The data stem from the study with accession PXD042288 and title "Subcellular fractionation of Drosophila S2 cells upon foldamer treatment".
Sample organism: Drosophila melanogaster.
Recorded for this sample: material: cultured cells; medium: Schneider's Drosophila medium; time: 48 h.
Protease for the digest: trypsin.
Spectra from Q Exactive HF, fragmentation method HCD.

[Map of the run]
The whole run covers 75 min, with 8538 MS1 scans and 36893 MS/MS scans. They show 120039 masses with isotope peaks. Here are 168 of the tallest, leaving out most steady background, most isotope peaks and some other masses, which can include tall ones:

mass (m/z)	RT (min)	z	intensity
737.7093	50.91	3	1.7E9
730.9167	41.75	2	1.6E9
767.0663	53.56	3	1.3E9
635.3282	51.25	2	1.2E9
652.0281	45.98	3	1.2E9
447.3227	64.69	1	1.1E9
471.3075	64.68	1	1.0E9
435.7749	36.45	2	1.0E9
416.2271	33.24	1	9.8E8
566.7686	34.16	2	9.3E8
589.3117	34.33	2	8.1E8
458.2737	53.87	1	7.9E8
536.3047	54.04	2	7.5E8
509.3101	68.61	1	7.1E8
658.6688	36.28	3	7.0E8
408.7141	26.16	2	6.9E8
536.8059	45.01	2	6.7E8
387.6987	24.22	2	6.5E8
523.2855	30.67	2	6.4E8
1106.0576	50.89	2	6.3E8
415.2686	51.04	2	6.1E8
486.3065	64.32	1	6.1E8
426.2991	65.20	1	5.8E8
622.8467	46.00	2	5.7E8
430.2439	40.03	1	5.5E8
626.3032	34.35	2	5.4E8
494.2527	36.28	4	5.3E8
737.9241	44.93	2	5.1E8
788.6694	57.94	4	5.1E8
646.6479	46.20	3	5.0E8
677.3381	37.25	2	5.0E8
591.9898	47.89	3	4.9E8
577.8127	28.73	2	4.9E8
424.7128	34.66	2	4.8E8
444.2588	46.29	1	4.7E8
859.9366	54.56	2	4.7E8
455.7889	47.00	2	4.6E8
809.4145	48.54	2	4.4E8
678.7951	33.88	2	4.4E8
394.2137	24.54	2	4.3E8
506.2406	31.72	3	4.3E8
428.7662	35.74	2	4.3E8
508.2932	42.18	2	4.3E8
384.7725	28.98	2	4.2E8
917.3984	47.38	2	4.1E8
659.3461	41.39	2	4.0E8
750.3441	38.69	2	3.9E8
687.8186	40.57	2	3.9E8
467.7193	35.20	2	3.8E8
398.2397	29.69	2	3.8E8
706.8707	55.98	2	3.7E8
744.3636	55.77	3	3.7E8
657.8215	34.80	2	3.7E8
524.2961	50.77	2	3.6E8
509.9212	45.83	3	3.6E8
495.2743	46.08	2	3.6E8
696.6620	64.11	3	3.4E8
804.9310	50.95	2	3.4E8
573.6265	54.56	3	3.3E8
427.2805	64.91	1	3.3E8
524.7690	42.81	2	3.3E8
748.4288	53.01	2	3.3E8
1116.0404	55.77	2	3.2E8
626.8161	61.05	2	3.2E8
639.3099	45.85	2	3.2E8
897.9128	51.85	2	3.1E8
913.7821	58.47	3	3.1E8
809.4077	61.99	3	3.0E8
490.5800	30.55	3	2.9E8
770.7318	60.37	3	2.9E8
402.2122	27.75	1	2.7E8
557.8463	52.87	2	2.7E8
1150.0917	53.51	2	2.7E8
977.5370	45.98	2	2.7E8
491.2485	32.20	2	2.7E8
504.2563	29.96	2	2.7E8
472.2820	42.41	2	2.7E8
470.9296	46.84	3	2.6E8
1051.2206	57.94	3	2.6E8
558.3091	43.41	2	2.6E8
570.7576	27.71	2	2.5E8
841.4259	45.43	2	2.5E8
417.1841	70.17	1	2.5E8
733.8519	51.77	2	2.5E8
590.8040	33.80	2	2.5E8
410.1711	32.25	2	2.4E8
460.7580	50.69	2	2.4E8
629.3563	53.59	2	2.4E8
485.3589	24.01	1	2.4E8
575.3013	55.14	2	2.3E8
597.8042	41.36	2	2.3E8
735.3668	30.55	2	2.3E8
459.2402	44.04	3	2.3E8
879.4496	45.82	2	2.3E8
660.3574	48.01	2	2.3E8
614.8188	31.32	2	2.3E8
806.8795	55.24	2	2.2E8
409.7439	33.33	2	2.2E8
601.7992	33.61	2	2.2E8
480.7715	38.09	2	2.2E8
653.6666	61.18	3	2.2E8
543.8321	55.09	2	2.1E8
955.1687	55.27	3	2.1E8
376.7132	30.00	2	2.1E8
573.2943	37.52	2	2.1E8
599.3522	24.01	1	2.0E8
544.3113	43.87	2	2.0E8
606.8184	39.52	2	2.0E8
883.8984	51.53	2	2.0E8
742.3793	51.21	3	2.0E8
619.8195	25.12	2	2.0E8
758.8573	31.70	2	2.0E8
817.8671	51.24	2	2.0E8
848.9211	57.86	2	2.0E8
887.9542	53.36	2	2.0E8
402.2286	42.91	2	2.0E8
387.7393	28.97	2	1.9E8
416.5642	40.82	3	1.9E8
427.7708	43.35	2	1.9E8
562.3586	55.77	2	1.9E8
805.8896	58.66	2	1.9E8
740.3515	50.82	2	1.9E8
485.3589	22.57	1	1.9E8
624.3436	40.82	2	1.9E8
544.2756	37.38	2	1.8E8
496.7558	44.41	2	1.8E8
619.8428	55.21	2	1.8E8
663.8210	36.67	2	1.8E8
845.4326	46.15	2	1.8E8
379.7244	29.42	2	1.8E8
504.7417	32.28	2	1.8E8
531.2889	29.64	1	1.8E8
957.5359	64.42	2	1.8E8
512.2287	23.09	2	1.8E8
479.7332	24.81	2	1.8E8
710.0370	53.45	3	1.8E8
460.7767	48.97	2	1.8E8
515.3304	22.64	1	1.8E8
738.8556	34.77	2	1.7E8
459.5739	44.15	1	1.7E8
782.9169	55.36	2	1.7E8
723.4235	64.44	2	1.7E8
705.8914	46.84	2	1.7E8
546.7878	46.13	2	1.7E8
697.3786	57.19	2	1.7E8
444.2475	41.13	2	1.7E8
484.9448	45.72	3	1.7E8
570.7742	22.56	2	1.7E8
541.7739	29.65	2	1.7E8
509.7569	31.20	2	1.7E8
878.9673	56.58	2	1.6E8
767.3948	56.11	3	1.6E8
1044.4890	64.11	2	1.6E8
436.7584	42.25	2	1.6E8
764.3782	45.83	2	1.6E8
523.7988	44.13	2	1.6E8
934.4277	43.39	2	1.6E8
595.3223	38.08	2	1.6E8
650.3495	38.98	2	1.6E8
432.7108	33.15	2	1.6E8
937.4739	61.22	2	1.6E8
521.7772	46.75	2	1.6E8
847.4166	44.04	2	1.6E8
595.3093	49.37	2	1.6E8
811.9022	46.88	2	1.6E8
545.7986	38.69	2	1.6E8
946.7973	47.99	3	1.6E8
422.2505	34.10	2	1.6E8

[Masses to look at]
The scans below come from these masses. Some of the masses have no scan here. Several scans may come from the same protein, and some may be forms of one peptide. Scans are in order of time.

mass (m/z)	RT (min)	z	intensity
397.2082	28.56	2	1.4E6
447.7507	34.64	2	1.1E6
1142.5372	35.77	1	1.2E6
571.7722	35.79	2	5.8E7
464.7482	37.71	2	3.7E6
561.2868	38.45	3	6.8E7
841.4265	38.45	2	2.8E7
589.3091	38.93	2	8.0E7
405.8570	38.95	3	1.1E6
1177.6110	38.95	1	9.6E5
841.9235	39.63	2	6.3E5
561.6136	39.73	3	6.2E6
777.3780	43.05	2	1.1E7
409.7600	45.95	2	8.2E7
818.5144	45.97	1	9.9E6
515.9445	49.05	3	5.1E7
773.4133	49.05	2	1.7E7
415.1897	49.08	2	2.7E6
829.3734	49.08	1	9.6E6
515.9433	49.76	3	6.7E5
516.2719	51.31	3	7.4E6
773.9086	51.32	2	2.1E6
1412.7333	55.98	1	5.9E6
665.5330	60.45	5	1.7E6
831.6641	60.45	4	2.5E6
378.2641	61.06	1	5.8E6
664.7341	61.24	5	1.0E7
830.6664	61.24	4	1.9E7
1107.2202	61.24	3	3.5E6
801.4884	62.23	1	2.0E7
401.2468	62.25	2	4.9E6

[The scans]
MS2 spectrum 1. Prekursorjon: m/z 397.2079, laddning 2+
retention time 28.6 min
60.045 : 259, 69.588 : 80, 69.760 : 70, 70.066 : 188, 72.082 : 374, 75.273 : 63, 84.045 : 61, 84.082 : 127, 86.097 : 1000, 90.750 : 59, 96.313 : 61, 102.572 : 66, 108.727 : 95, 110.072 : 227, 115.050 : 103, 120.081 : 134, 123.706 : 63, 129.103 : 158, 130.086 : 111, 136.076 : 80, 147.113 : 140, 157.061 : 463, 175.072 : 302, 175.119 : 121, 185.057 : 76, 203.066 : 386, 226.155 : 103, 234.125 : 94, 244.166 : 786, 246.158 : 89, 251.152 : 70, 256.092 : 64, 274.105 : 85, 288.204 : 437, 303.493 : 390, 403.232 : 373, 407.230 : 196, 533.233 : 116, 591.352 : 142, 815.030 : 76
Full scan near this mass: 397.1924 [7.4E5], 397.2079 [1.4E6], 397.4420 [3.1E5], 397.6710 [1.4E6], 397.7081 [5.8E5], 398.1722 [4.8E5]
Potential peptides: {"SDALYPK": 0.99}
Assigned peaks: 60.05 = a1 | 70.07 = imm P | 84.08 = imm K-NH3 | 86.10 = imm L/I | 129.10 = y1-H2O | 130.09 = y1-NH3 | 136.08 = imm Y | 147.11 = y1 | 175.07 = a2 | 185.06 = b2-H2O | 203.07 = b2 | 226.16 = y2-H2O | 244.17 = y2 | 256.09 = b3-H2O | 274.11 = b3 | 407.23 = y3 | 591.35 = y5

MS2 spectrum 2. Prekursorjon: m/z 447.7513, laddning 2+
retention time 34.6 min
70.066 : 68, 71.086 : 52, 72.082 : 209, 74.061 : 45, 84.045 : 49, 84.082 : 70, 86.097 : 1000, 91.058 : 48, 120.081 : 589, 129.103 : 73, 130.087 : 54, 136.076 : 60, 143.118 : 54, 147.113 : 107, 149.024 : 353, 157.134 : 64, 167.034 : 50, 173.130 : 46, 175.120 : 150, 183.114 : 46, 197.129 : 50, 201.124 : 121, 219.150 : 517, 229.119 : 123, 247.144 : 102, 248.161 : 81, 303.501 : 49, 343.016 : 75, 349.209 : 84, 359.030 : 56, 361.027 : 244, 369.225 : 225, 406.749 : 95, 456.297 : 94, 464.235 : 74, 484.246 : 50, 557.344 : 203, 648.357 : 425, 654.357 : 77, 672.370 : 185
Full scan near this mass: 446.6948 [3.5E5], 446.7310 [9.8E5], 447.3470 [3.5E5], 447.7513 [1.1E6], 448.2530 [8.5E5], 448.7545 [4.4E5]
Potential peptides: {"FVALDTTK": 0.99}
Assigned peaks: 72.08 = imm V | 74.06 = imm T | 84.08 = imm K-NH3 | 86.10 = imm L/I | 120.08 = imm F | 129.10 = y1-H2O | 130.09 = y1-NH3 | 147.11 = y1 | 201.12 = LD-CO internal | 219.15 = a2 | 229.12 = LD internal | 247.14 = b2 | 248.16 = y2 | 349.21 = y3 | 464.24 = y4 | 648.36 = y6

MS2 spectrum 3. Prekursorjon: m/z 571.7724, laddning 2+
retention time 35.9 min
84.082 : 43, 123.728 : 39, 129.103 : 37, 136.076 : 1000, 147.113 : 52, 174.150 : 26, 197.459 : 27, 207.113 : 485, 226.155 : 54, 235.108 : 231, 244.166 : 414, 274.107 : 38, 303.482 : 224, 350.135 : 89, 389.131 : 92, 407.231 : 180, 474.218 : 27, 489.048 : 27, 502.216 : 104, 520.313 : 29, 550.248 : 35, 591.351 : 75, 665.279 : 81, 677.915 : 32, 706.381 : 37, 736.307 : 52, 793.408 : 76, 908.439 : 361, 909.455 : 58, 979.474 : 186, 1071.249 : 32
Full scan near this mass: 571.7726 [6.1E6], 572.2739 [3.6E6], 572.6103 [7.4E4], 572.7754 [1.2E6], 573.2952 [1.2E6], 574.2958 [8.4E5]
Against scan 1, this peptide measures about 349.13 Da heavier. Recurring here: scan 1's y1, y2, y3 and y5.
Potential peptides: {"YADSDALYPK": 0.99}
Assigned peaks: 84.08 = imm K-NH3 | 129.10 = y1-H2O | 136.08 = imm Y | 147.11 = y1 | 207.11 = a2 | 226.16 = y2-H2O | 235.11 = b2 | 244.17 = y2 | 350.14 = b3 | 389.13 = ADSD internal | 407.23 = y3 | 520.31 = y4 | 591.35 = y5 | 706.38 = y6 | 736.31 = b7 | 793.41 = y7 | 908.44 = y8 | 979.47 = y9

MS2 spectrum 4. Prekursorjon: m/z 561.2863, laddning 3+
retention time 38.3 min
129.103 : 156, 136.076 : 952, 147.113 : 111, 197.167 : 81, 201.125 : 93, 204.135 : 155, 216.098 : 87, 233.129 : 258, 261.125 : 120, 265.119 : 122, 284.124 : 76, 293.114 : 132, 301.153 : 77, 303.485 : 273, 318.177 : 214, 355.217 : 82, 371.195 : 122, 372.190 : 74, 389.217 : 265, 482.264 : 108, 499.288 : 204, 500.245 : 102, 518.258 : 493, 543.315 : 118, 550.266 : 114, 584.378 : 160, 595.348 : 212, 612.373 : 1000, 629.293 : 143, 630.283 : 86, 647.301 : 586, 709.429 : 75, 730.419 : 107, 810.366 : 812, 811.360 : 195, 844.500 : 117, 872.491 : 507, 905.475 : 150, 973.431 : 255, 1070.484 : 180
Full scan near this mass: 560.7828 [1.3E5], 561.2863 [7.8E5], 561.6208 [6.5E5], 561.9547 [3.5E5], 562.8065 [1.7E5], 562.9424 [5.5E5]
Potential peptides: {"KLEQLPYYEEANGK": 0.99}
Assigned peaks: 129.10 = y1-H2O | 136.08 = imm Y | 147.11 = y1 | 204.14 = y2 | 233.13 = PY-CO internal | 261.13 = PY internal | 265.12 = YE-CO internal | 293.11 = YE internal | 301.15 = y3-NH3 | 318.18 = y3 | 355.22 = b6^2 | 371.20 = LEQ internal | 372.19 = y4-NH3 | 389.22 = y4 | 482.26 = b4-NH3 | 499.29 = b4 | 500.25 = y5-H2O | 518.26 = y5 | 584.38 = a5 | 595.35 = b5-NH3 | 612.37 = b5 | 629.29 = y6-H2O | 647.30 = y6 | 709.43 = b6 | 810.37 = y7 | 844.50 = a7 | 872.49 = b7 | 973.43 = y8 | 1070.48 = y9

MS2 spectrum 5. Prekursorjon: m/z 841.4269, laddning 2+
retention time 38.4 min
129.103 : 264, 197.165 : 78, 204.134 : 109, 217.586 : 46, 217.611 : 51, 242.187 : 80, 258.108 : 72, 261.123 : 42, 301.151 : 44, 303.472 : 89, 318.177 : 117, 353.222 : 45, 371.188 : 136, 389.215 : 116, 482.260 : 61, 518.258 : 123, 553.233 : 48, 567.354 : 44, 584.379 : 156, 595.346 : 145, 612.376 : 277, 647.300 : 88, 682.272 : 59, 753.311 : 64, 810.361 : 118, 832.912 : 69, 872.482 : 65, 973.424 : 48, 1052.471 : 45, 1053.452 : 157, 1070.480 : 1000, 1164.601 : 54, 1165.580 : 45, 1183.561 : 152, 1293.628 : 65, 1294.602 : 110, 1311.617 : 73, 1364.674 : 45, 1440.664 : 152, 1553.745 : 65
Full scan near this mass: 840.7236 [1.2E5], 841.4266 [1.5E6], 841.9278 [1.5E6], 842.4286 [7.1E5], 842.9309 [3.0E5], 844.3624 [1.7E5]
The same neutral mass as scan 4, at another charge and at about the same time. Shared peaks include that scan's y2, y3, y4, y5, y6, y7, y8 and y9.
Potential peptides: {"KLEQLPYYEEANGK": 0.99}
Assigned peaks: 129.10 = y1-H2O | 204.13 = y2 | 242.19 = b2 | 258.11 = EQ internal | 261.12 = PY internal | 301.15 = y3-NH3 | 318.18 = y3 | 353.22 = b3-H2O | 389.22 = y4 | 482.26 = b4-NH3 | 518.26 = y5 | 553.23 = PYYE internal | 584.38 = a5 | 595.35 = b5-NH3 | 612.38 = b5 | 647.30 = y6 | 682.27 = PYYEE internal | 753.31 = PYYEEA internal | 810.36 = y7 | 832.91 = precursor-NH3^2 | 872.48 = b7 | 973.42 = y8 | 1052.47 = y9-H2O | 1053.45 = y9-NH3 | 1070.48 = y9 | 1164.60 = b9 | 1183.56 = y10 | 1293.63 = b10 | 1294.60 = y11-NH3 | 1311.62 = y11 | 1364.67 = b11 | 1440.66 = y12 | 1553.75 = y13

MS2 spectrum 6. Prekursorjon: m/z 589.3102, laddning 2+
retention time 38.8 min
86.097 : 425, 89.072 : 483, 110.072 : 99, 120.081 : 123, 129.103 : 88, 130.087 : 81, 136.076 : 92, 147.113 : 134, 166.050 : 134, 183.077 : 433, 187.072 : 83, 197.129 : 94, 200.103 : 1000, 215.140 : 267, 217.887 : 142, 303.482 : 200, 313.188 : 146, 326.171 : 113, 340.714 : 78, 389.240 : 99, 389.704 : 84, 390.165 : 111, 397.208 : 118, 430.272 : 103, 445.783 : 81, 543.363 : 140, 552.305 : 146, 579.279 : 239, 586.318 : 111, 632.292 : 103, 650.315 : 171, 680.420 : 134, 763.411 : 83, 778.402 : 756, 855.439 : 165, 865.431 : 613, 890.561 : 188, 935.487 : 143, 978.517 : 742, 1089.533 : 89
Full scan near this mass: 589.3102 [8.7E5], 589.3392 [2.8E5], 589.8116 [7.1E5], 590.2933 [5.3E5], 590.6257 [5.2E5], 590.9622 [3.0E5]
Potential peptides: {"AQLSPEYLEK": 0.99}
Assigned peaks: 86.10 = imm L/I | 129.10 = y1-H2O | 130.09 = y1-NH3 | 136.08 = imm Y | 147.11 = y1 | 183.08 = b2-NH3 | 200.10 = b2 | 313.19 = b3 | 389.24 = y3 | 389.70 = y6^2 | 390.17 = PEY internal | 552.31 = y4 | 632.29 = PEYLE internal | 778.40 = y6 | 865.43 = y7 | 978.52 = y8

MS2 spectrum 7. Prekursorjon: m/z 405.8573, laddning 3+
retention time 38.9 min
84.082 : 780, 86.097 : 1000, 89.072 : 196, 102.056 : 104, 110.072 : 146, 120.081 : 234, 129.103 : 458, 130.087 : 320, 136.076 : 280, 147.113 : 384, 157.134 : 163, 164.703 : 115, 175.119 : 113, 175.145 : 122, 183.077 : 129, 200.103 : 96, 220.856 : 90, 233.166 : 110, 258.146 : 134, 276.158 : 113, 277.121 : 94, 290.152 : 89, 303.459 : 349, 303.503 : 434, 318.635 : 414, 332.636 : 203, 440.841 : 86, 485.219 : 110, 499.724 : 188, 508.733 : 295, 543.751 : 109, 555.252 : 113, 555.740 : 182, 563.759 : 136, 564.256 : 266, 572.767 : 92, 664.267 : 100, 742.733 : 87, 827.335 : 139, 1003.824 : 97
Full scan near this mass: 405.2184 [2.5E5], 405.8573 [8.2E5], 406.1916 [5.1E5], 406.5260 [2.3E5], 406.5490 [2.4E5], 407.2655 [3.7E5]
Potential peptides: {"AQLSPEYLEK + a calcium ion in place of two protons (+37.947 Da) (site open)": 0.90}
Assigned peaks: 84.08 = imm K-NH3 | 86.10 = imm L/I | 102.06 = imm E | 129.10 = y1-H2O | 130.09 = y1-NH3 | 136.08 = imm Y | 147.11 = y1 | 183.08 = b2-NH3 | 200.10 = b2 | 258.15 = y2-H2O | 276.16 = y2 | 499.72 = y8-H2O^2 | 508.73 = y8^2 | 563.76 = y9-H2O^2 | 564.26 = y9-NH3^2 | 572.77 = y9^2 | 664.27 = b6 | 827.34 = b7

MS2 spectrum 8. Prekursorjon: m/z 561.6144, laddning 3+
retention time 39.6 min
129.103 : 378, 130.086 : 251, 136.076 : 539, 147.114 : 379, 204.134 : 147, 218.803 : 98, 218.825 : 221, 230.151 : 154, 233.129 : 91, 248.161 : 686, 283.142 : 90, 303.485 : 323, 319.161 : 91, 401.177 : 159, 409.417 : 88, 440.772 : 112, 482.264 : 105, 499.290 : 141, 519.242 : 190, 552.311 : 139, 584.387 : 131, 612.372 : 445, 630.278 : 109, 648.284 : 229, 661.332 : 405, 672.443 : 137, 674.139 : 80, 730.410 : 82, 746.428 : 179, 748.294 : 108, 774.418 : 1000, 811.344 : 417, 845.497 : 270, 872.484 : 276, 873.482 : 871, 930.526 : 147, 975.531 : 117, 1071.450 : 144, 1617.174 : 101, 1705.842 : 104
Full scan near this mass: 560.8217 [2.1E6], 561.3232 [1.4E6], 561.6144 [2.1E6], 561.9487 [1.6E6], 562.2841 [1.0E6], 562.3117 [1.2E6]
Relative to scan 5, the neutral mass is about 0.98 Da heavier. Shared peaks include scan 5's b5, b7 and y2. Moved by the same mass: that scan's y3 to 319.16, y5 to 519.24, y6 to 648.28, y7 to 811.34, y9 to 1071.45.
Potential peptides: {"KLEQLPYYEEAN[+0.9840]GK": 0.99}
Assigned peaks: 129.10 = y1-H2O | 130.09 = y1-NH3 | 136.08 = imm Y | 147.11 = y1 | 204.13 = y2 | 319.16 = y3 | 482.26 = b4-NH3 | 499.29 = b4 | 519.24 = y5 | 612.37 = b5 | 630.28 = y6-H2O | 648.28 = y6 | 811.34 = y7 | 872.48 = b7 | 1071.45 = y9

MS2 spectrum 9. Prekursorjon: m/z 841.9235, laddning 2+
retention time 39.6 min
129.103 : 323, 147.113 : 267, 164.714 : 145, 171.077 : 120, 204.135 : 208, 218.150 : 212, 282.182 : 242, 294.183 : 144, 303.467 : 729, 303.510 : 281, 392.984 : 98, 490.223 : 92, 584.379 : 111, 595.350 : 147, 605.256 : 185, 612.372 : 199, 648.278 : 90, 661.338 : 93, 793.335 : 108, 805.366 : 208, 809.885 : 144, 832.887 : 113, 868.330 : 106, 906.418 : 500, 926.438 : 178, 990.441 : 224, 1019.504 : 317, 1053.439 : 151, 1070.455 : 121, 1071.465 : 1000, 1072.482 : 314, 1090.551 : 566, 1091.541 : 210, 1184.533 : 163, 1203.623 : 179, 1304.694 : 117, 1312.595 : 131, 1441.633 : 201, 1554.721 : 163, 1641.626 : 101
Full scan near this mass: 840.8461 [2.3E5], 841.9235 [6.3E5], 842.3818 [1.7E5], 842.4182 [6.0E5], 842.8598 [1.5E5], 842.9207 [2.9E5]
The same neutral mass as scan 8, at another charge and at about the same time. Shared peaks include that scan's b5, y1, y2, y6 and y9.
Potential peptides: {"KLEQLPYYEEAN[+0.9840]GK": 0.80, "none of these": 0.20}
Assigned peaks: 129.10 = y1-H2O | 147.11 = y1 | 204.14 = y2 | 595.35 = b5-NH3 | 612.37 = b5 | 648.28 = y6 | 793.34 = y7-H2O | 1053.44 = y9-H2O | 1071.47 = y9 | 1184.53 = y10 | 1312.60 = y11 | 1441.63 = y12 | 1554.72 = y13

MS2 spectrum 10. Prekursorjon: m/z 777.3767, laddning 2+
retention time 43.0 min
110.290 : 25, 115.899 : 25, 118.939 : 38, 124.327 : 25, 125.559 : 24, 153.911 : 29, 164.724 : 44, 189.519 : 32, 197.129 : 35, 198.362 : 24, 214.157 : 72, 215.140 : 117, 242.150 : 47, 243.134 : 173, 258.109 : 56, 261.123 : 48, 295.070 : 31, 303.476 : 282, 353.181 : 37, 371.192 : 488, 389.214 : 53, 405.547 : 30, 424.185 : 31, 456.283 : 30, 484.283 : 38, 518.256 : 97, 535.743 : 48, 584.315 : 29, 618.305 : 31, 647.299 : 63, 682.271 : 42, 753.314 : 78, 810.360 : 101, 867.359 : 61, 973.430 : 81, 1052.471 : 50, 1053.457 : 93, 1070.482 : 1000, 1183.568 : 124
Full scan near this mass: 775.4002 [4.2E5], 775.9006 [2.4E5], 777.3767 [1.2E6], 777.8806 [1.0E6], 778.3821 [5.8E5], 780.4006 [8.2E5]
Compared with scan 4, this peptide measures about 128.10 Da lighter. Recurring here: scan 4's y4, y5, y6, y7, y8 and y9. Shifted by that mass: scan 4's b4 to 371.19 (b3 here), b5 to 484.28 (b4 here).
Potential peptides: {"LEQLPYYEEANGK": 0.99}
Assigned peaks: 214.16 = QL-CO internal | 215.14 = a2 | 242.15 = QL internal | 243.13 = b2 | 258.11 = EQ internal | 261.12 = PY internal | 353.18 = b3-H2O | 371.19 = b3 | 389.21 = y4 | 424.19 = PYY internal | 456.28 = a4 | 484.28 = b4 | 518.26 = y5 | 535.74 = y9^2 | 647.30 = y6 | 682.27 = PYYEE internal | 753.31 = PYYEEA internal | 810.36 = y7 | 973.43 = y8 | 1052.47 = y9-H2O | 1053.46 = y9-NH3 | 1070.48 = y9 | 1183.57 = y10

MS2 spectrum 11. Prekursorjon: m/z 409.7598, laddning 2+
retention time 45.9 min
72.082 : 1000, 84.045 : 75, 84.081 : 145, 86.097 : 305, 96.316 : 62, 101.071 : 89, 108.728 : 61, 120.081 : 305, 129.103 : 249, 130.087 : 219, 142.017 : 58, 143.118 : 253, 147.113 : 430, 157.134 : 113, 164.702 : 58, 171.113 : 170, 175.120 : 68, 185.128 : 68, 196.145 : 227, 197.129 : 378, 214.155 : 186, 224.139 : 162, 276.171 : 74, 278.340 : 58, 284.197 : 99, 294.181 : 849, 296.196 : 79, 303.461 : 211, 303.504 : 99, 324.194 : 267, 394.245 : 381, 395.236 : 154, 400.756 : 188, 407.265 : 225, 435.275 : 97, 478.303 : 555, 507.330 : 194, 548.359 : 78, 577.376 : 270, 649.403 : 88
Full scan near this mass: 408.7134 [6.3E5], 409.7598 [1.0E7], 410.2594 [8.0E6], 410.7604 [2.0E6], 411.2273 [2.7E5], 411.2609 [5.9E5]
Potential peptides: {"QLVAIFK": 0.99}
Assigned peaks: 72.08 = imm V | 84.05 = imm Q-NH3 | 84.08 = imm K-NH3 | 86.10 = imm L/I | 101.07 = a1 | 120.08 = imm F | 129.10 = y1-H2O | 130.09 = y1-NH3 | 143.12 = VA-CO internal | 147.11 = y1 | 157.13 = AI-CO internal | 171.11 = VA internal | 185.13 = AI internal | 214.16 = a2 | 224.14 = b2-H2O | 276.17 = y2-H2O | 284.20 = LVA internal | 294.18 = y2 | 324.19 = b3-NH3 | 394.25 = b4-H2O | 400.76 = precursor-H2O^2 | 407.27 = y3 | 478.30 = y4 | 507.33 = b5-H2O | 577.38 = y5

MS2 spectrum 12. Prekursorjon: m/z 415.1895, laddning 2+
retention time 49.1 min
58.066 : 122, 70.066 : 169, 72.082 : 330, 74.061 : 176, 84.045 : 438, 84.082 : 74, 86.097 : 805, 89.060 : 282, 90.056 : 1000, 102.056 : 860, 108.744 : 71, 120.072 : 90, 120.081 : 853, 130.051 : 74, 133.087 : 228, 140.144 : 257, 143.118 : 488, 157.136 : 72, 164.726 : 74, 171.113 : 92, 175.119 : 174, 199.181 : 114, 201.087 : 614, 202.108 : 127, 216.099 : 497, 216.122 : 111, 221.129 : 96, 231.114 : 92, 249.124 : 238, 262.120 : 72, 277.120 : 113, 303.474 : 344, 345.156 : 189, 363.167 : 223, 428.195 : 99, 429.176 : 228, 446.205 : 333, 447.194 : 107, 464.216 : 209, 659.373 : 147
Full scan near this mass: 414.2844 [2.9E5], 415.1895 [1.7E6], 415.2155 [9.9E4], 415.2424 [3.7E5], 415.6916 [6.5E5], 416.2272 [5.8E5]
Potential peptides: {"TNFTFEA": 0.95}
Assigned peaks: 74.06 = a1 | 84.05 = imm E-H2O | 90.06 = y1 | 102.06 = imm E | 120.08 = imm F | 201.09 = y2-H2O | 216.10 = b2 | 345.16 = b3-H2O | 363.17 = b3 | 446.21 = b4-H2O | 447.19 = b4-NH3 | 464.22 = b4

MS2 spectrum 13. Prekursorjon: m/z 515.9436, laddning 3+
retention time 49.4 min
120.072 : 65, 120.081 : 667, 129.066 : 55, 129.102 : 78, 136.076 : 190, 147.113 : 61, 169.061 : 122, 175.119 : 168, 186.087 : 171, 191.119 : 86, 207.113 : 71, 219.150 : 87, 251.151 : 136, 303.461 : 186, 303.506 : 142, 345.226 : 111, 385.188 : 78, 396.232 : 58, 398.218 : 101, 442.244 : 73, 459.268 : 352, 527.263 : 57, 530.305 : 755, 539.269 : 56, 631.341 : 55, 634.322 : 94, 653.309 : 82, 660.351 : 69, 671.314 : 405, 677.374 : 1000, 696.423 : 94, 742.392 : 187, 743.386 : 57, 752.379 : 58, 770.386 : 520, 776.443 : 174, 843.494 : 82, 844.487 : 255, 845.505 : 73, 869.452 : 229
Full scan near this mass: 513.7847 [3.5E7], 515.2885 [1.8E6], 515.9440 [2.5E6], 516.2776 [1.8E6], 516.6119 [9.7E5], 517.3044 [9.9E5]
Potential peptides: {"LHFESGVVFANGIR": 0.99}
Assigned peaks: 120.08 = imm F | 175.12 = y1 | 186.09 = AN internal | 251.15 = b2 | 345.23 = y3 | 398.22 = b3 | 442.24 = y4-NH3 | 459.27 = y4 | 527.26 = b4 | 530.31 = y5 | 653.31 = b6-H2O | 660.35 = y6-NH3 | 671.31 = b6 | 677.37 = y6 | 742.39 = a7 | 752.38 = b7-H2O | 770.39 = b7 | 776.44 = y7 | 869.45 = b8

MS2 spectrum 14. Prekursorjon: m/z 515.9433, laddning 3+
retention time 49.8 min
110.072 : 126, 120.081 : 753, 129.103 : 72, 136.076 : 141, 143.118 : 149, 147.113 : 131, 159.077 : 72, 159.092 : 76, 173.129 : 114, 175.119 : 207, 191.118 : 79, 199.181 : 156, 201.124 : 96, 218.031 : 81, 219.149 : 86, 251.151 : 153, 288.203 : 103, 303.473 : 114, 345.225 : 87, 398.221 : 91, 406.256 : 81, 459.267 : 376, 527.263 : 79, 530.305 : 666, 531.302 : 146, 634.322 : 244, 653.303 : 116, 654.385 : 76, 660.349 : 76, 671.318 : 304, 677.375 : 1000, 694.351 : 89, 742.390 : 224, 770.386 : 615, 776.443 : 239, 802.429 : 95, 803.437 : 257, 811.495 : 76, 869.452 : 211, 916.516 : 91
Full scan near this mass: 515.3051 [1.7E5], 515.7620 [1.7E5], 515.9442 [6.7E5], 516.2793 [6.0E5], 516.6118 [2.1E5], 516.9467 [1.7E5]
Same precursor as scan 13 and at about the same time. Shared peaks include that scan's b7, b8, y1, y3, y4, y5, y6 and y7.
Potential peptides: {"LHFESGVVFANGIR": 0.99}
Assigned peaks: 110.07 = imm H | 120.08 = imm F | 175.12 = y1 | 251.15 = b2 | 288.20 = y2 | 345.23 = y3 | 398.22 = b3 | 459.27 = y4 | 527.26 = b4 | 530.31 = y5 | 653.30 = b6-H2O | 660.35 = y6-NH3 | 671.32 = b6 | 677.38 = y6 | 742.39 = a7 | 770.39 = b7 | 776.44 = y7 | 869.45 = b8

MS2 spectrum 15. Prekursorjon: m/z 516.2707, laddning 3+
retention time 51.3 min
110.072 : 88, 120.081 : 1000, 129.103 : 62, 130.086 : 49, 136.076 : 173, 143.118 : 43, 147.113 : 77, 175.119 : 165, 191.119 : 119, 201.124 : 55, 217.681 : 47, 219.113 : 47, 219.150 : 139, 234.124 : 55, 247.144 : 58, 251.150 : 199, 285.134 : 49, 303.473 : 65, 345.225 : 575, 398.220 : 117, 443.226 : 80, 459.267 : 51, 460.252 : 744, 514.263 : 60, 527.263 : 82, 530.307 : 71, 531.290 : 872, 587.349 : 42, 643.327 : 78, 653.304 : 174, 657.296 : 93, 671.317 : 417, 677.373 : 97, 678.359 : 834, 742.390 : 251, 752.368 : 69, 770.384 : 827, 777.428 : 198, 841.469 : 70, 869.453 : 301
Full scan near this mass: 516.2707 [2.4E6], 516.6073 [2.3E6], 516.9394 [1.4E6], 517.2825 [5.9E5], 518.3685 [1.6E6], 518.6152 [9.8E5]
Compared with scan 13, the neutral mass is about 0.98 Da heavier. The peaks in common include that scan's b2, b3, b4, b6, b7, b8, y1 and y3. Moved by the same mass: scan 13's y4 to 460.25, y5 to 531.29, y6 to 678.36, y7 to 777.43.
Potential peptides: {"LHFESGVVFAN[+0.9840]GIR": 0.99}
Assigned peaks: 110.07 = imm H | 120.08 = imm F | 175.12 = y1 | 191.12 = FA-CO internal | 219.11 = FA internal | 219.15 = VF-CO internal | 247.14 = VF internal | 251.15 = b2 | 285.13 = HF internal | 345.23 = y3 | 398.22 = b3 | 443.23 = y4-NH3 | 460.25 = y4 | 514.26 = y5-NH3 | 527.26 = b4 | 531.29 = y5 | 653.30 = b6-H2O | 671.32 = b6 | 678.36 = y6 | 742.39 = a7 | 752.37 = b7-H2O | 770.38 = b7 | 777.43 = y7 | 869.45 = b8

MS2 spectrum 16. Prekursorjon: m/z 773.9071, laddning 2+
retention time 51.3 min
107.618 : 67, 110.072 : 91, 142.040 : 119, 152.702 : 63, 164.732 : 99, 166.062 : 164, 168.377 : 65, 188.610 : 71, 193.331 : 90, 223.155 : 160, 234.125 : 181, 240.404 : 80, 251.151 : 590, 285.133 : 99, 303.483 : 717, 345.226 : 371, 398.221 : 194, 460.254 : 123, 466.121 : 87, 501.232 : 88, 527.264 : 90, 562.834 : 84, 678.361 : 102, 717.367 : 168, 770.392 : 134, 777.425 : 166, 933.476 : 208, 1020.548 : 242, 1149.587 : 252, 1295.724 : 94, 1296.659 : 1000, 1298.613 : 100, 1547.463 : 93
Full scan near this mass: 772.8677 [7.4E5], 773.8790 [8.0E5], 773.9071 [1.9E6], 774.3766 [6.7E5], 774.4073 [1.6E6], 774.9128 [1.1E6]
The same neutral mass as scan 15, in a different charge state and at about the same time. The peaks in common include scan 15's b2, b3, b4, b7, y3, y4, y6 and y7.
Potential peptides: {"LHFESGVVFAN[+0.9840]GIR": 0.99}
Assigned peaks: 110.07 = imm H | 223.16 = a2 | 251.15 = b2 | 345.23 = y3 | 398.22 = b3 | 460.25 = y4 | 527.26 = b4 | 678.36 = y6 | 717.37 = y13^2 | 770.39 = b7 | 777.43 = y7 | 1020.55 = y10 | 1149.59 = y11 | 1296.66 = y12

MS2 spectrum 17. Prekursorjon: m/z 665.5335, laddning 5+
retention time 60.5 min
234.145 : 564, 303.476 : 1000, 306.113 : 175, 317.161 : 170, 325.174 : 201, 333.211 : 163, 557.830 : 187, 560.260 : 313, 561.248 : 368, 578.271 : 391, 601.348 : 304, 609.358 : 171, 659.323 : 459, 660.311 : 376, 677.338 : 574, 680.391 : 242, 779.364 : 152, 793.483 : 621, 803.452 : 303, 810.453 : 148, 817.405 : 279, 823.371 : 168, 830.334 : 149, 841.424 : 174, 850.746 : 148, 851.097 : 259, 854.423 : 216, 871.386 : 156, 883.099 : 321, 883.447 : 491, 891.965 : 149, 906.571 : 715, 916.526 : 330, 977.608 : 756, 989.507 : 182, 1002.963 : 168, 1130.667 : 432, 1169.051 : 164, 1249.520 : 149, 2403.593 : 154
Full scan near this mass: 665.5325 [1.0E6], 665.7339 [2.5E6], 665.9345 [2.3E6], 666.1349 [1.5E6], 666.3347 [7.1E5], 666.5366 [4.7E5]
Potential peptides: {"NPQHTVPTLEDDGHYIW[+3.9949]DSHAIIAYLVSK": 0.85, "none of these": 0.15}
Assigned peaks: 234.15 = y2 | 333.21 = y3 | 557.83 = y10^2 | 560.26 = b5-H2O | 561.25 = b5-NH3 | 578.27 = b5 | 601.35 = y11^2 | 609.36 = y5 | 659.32 = b6-H2O | 660.31 = b6-NH3 | 677.34 = b6 | 680.39 = y6 | 779.36 = y20^3 | 793.48 = y7 | 810.45 = y14^2 | 850.75 = y22^3 | 883.10 = y23^3 | 883.45 = y15-NH3^2 | 891.97 = y15^2 | 906.57 = y8 | 977.61 = y9

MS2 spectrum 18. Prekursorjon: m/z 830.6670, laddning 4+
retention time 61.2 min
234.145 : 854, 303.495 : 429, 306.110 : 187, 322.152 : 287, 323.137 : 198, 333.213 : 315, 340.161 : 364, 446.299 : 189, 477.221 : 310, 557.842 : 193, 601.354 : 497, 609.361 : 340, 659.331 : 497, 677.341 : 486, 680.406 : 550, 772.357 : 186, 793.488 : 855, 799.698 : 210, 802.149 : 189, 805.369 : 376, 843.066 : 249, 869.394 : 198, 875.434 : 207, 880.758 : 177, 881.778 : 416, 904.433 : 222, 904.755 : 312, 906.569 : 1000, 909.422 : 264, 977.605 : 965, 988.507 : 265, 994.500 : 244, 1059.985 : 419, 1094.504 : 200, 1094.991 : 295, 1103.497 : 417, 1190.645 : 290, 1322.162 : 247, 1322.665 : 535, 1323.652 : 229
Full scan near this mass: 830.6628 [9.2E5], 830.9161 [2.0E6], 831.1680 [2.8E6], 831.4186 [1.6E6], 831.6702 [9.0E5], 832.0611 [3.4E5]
Against scan 17, the neutral mass is about 3.99 Da lighter. Shared peaks include scan 17's y3, y5, y6, y7, y8, y9, y10^2 and y11^2. Shifted by that mass, divided by the ion's charge: that scan's y23^3 to 881.78.
Potential peptides: {"NPQHTVPTLEDDGHYIWDSHAIIAYLVSK": 0.99}
Assigned peaks: 234.15 = y2 | 322.15 = b3-H2O | 323.14 = b3-NH3 | 333.21 = y3 | 340.16 = b3 | 446.30 = y4 | 477.22 = b4 | 557.84 = y10^2 | 601.35 = y11^2 | 609.36 = y5 | 659.33 = b6-H2O | 677.34 = b6 | 680.41 = y6 | 793.49 = y7 | 805.37 = b21^3 | 843.07 = b22^3 | 875.43 = b8 | 880.76 = b23^3 | 881.78 = y23^3 | 904.43 = b24^3 | 906.57 = y8 | 909.42 = b16^2 | 977.61 = y9 | 1059.99 = b18^2 | 1094.50 = b19-H2O^2 | 1094.99 = b19-NH3^2 | 1103.50 = b19^2 | 1322.16 = y23^2 | 1322.67 = y23^2 iso1

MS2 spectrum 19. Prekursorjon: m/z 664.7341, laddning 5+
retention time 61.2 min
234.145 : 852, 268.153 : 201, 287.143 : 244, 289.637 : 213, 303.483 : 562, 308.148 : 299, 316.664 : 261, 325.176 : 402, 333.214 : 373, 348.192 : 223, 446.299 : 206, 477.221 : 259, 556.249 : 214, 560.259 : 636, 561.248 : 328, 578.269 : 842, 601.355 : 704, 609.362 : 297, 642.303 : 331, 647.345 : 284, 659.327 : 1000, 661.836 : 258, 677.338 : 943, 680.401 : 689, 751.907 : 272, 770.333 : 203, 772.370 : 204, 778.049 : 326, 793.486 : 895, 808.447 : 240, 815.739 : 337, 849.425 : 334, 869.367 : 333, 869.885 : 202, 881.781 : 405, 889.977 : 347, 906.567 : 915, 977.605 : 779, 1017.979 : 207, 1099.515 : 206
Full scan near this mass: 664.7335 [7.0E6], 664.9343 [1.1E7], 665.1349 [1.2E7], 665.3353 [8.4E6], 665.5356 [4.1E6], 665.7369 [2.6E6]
Same neutral mass as scan 18, in a different charge state and at about the same time. Shared peaks include scan 18's y4, y5, y6, y7, y8, y9, y11^2 and y23^3.
Potential peptides: {"NPQHTVPTLEDDGHYIWDSHAIIAYLVSK": 0.99}
Assigned peaks: 234.15 = y2 | 289.64 = b5^2 | 333.21 = y3 | 348.19 = IAY internal | 446.30 = y4 | 477.22 = b4 | 560.26 = b5-H2O | 561.25 = b5-NH3 | 578.27 = b5 | 601.36 = y11^2 | 609.36 = y5 | 659.33 = b6-H2O | 677.34 = b6 | 680.40 = y6 | 751.91 = y13^2 | 778.05 = y20^3 | 793.49 = y7 | 808.45 = y14^2 | 815.74 = y21^3 | 849.43 = y22^3 | 881.78 = y23^3 | 889.98 = y15^2 | 906.57 = y8 | 977.61 = y9

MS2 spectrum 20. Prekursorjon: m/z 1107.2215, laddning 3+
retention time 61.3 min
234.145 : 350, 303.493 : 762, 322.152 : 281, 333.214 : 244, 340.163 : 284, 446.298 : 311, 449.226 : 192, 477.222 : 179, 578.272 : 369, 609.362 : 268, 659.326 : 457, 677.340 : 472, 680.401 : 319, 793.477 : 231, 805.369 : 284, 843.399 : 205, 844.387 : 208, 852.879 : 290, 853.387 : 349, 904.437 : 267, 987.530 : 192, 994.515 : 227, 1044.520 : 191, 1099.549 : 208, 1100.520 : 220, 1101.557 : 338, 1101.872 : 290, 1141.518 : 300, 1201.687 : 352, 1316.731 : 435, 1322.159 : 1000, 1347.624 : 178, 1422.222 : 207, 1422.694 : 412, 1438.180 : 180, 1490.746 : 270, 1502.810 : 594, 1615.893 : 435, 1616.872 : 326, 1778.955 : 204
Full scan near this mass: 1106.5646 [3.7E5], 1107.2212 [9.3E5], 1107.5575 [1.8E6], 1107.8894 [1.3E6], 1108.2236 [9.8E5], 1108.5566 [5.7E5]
Same neutral mass as scan 18, at another charge and at about the same time. Recurring here: that scan's b6, y2, y3, y4, y5, y6, y7 and y23^2.
Potential peptides: {"NPQHTVPTLEDDGHYIWDSHAIIAYLVSK": 0.99}
Assigned peaks: 234.15 = y2 | 322.15 = b3-H2O | 333.21 = y3 | 340.16 = b3 | 446.30 = y4 | 449.23 = a4 | 477.22 = b4 | 578.27 = b5 | 609.36 = y5 | 659.33 = b6-H2O | 677.34 = b6 | 680.40 = y6 | 793.48 = y7 | 852.88 = b15^2 | 853.39 = b15^2 iso1 | 1044.52 = y18^2 | 1099.55 = b10-H2O | 1101.56 = precursor-NH3^3 | 1201.69 = y11 | 1316.73 = y12 | 1322.16 = y23^2 | 1347.62 = b12 | 1422.22 = y25^2 | 1490.75 = y26^2 | 1502.81 = y13 | 1615.89 = y14 | 1778.96 = y15

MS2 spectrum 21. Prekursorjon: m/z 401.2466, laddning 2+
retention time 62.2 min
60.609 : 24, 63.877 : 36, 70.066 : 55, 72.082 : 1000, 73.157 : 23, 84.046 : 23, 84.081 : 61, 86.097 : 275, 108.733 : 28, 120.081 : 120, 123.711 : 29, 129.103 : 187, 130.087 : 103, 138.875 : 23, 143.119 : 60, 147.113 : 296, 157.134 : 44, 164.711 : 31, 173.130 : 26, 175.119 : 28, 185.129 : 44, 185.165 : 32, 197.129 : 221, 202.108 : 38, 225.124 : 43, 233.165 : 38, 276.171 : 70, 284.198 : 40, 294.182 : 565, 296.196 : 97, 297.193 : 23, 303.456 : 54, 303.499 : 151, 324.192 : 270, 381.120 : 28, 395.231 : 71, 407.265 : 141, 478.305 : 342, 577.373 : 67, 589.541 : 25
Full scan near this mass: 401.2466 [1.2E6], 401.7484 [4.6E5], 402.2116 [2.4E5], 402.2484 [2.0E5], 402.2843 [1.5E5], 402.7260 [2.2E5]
Compared with scan 11, the neutral mass is about 17.03 Da lighter. The peaks in common include scan 11's y1, y2, y3, y4 and y5.
Potential peptides: {"[-17.0265]-QLVAIFK": 0.99}
Assigned peaks: 72.08 = imm V | 84.05 = a1 | 84.08 = imm K-NH3 | 86.10 = imm L/I | 120.08 = imm F | 129.10 = y1-H2O | 130.09 = y1-NH3 | 147.11 = y1 | 157.13 = AI-CO internal | 185.13 = AI internal | 197.13 = a2 | 225.12 = b2 | 276.17 = y2-H2O | 284.20 = LVA internal | 294.18 = y2 | 296.20 = a3 | 324.19 = b3 | 395.23 = b4 | 407.27 = y3 | 478.31 = y4 | 577.37 = y5

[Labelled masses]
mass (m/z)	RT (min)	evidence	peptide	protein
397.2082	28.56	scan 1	SDALYPK	GstE6
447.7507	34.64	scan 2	FVALDTTK	GstE6
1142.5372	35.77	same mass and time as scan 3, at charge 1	YADSDALYPK	GstE6
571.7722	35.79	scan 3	YADSDALYPK	GstE6
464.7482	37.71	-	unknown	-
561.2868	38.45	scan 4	KLEQLPYYEEANGK	GstE6
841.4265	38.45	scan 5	KLEQLPYYEEANGK	GstE6
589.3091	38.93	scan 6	AQLSPEYLEK	GstE6
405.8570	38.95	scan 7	AQLSPEYLEK + a calcium ion in place of two protons (+37.947 Da) (site open)	GstE6
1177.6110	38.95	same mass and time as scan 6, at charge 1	AQLSPEYLEK	GstE6
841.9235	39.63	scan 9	KLEQLPYYEEAN[+0.9840]GK (uncertain)	GstE6, if the peptide is right
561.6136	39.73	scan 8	KLEQLPYYEEAN[+0.9840]GK	GstE6
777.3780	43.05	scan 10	LEQLPYYEEANGK	GstE6
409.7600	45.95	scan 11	QLVAIFK	GstE6
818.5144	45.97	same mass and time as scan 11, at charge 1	QLVAIFK	GstE6
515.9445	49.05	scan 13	LHFESGVVFANGIR	GstE6
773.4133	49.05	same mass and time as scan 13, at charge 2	LHFESGVVFANGIR	GstE6
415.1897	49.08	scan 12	TNFTFEA	GstE6
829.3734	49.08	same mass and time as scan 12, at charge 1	TNFTFEA	GstE6
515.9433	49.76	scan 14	LHFESGVVFANGIR	GstE6
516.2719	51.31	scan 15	LHFESGVVFAN[+0.9840]GIR	GstE6
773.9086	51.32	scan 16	LHFESGVVFAN[+0.9840]GIR	GstE6
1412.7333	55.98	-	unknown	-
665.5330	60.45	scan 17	NPQHTVPTLEDDGHYIW[+3.9949]DSHAIIAYLVSK	GstE6
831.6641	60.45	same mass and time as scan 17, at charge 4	NPQHTVPTLEDDGHYIW[+3.9949]DSHAIIAYLVSK	GstE6
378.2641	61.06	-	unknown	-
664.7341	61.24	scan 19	NPQHTVPTLEDDGHYIWDSHAIIAYLVSK	GstE6
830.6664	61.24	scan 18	NPQHTVPTLEDDGHYIWDSHAIIAYLVSK	GstE6
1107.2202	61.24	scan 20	NPQHTVPTLEDDGHYIWDSHAIIAYLVSK	GstE6
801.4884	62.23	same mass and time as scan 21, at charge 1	[-17.0265]-QLVAIFK	GstE6
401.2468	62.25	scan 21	[-17.0265]-QLVAIFK	GstE6

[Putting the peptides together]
- Scans 1, 2, 3, 4, 5, 6, 7, 8, 10, 11, 12, 13, 14, 15, 16, 17, 18, 19, 20 and 21: 10 peptides of RE21095p (GstE6, Q7JZM3). These scans cover residues 49-97, 109-122, 183-190, 200-213, 217-223 and 225-231 of its 231 residues. Scan 9 may belong here too.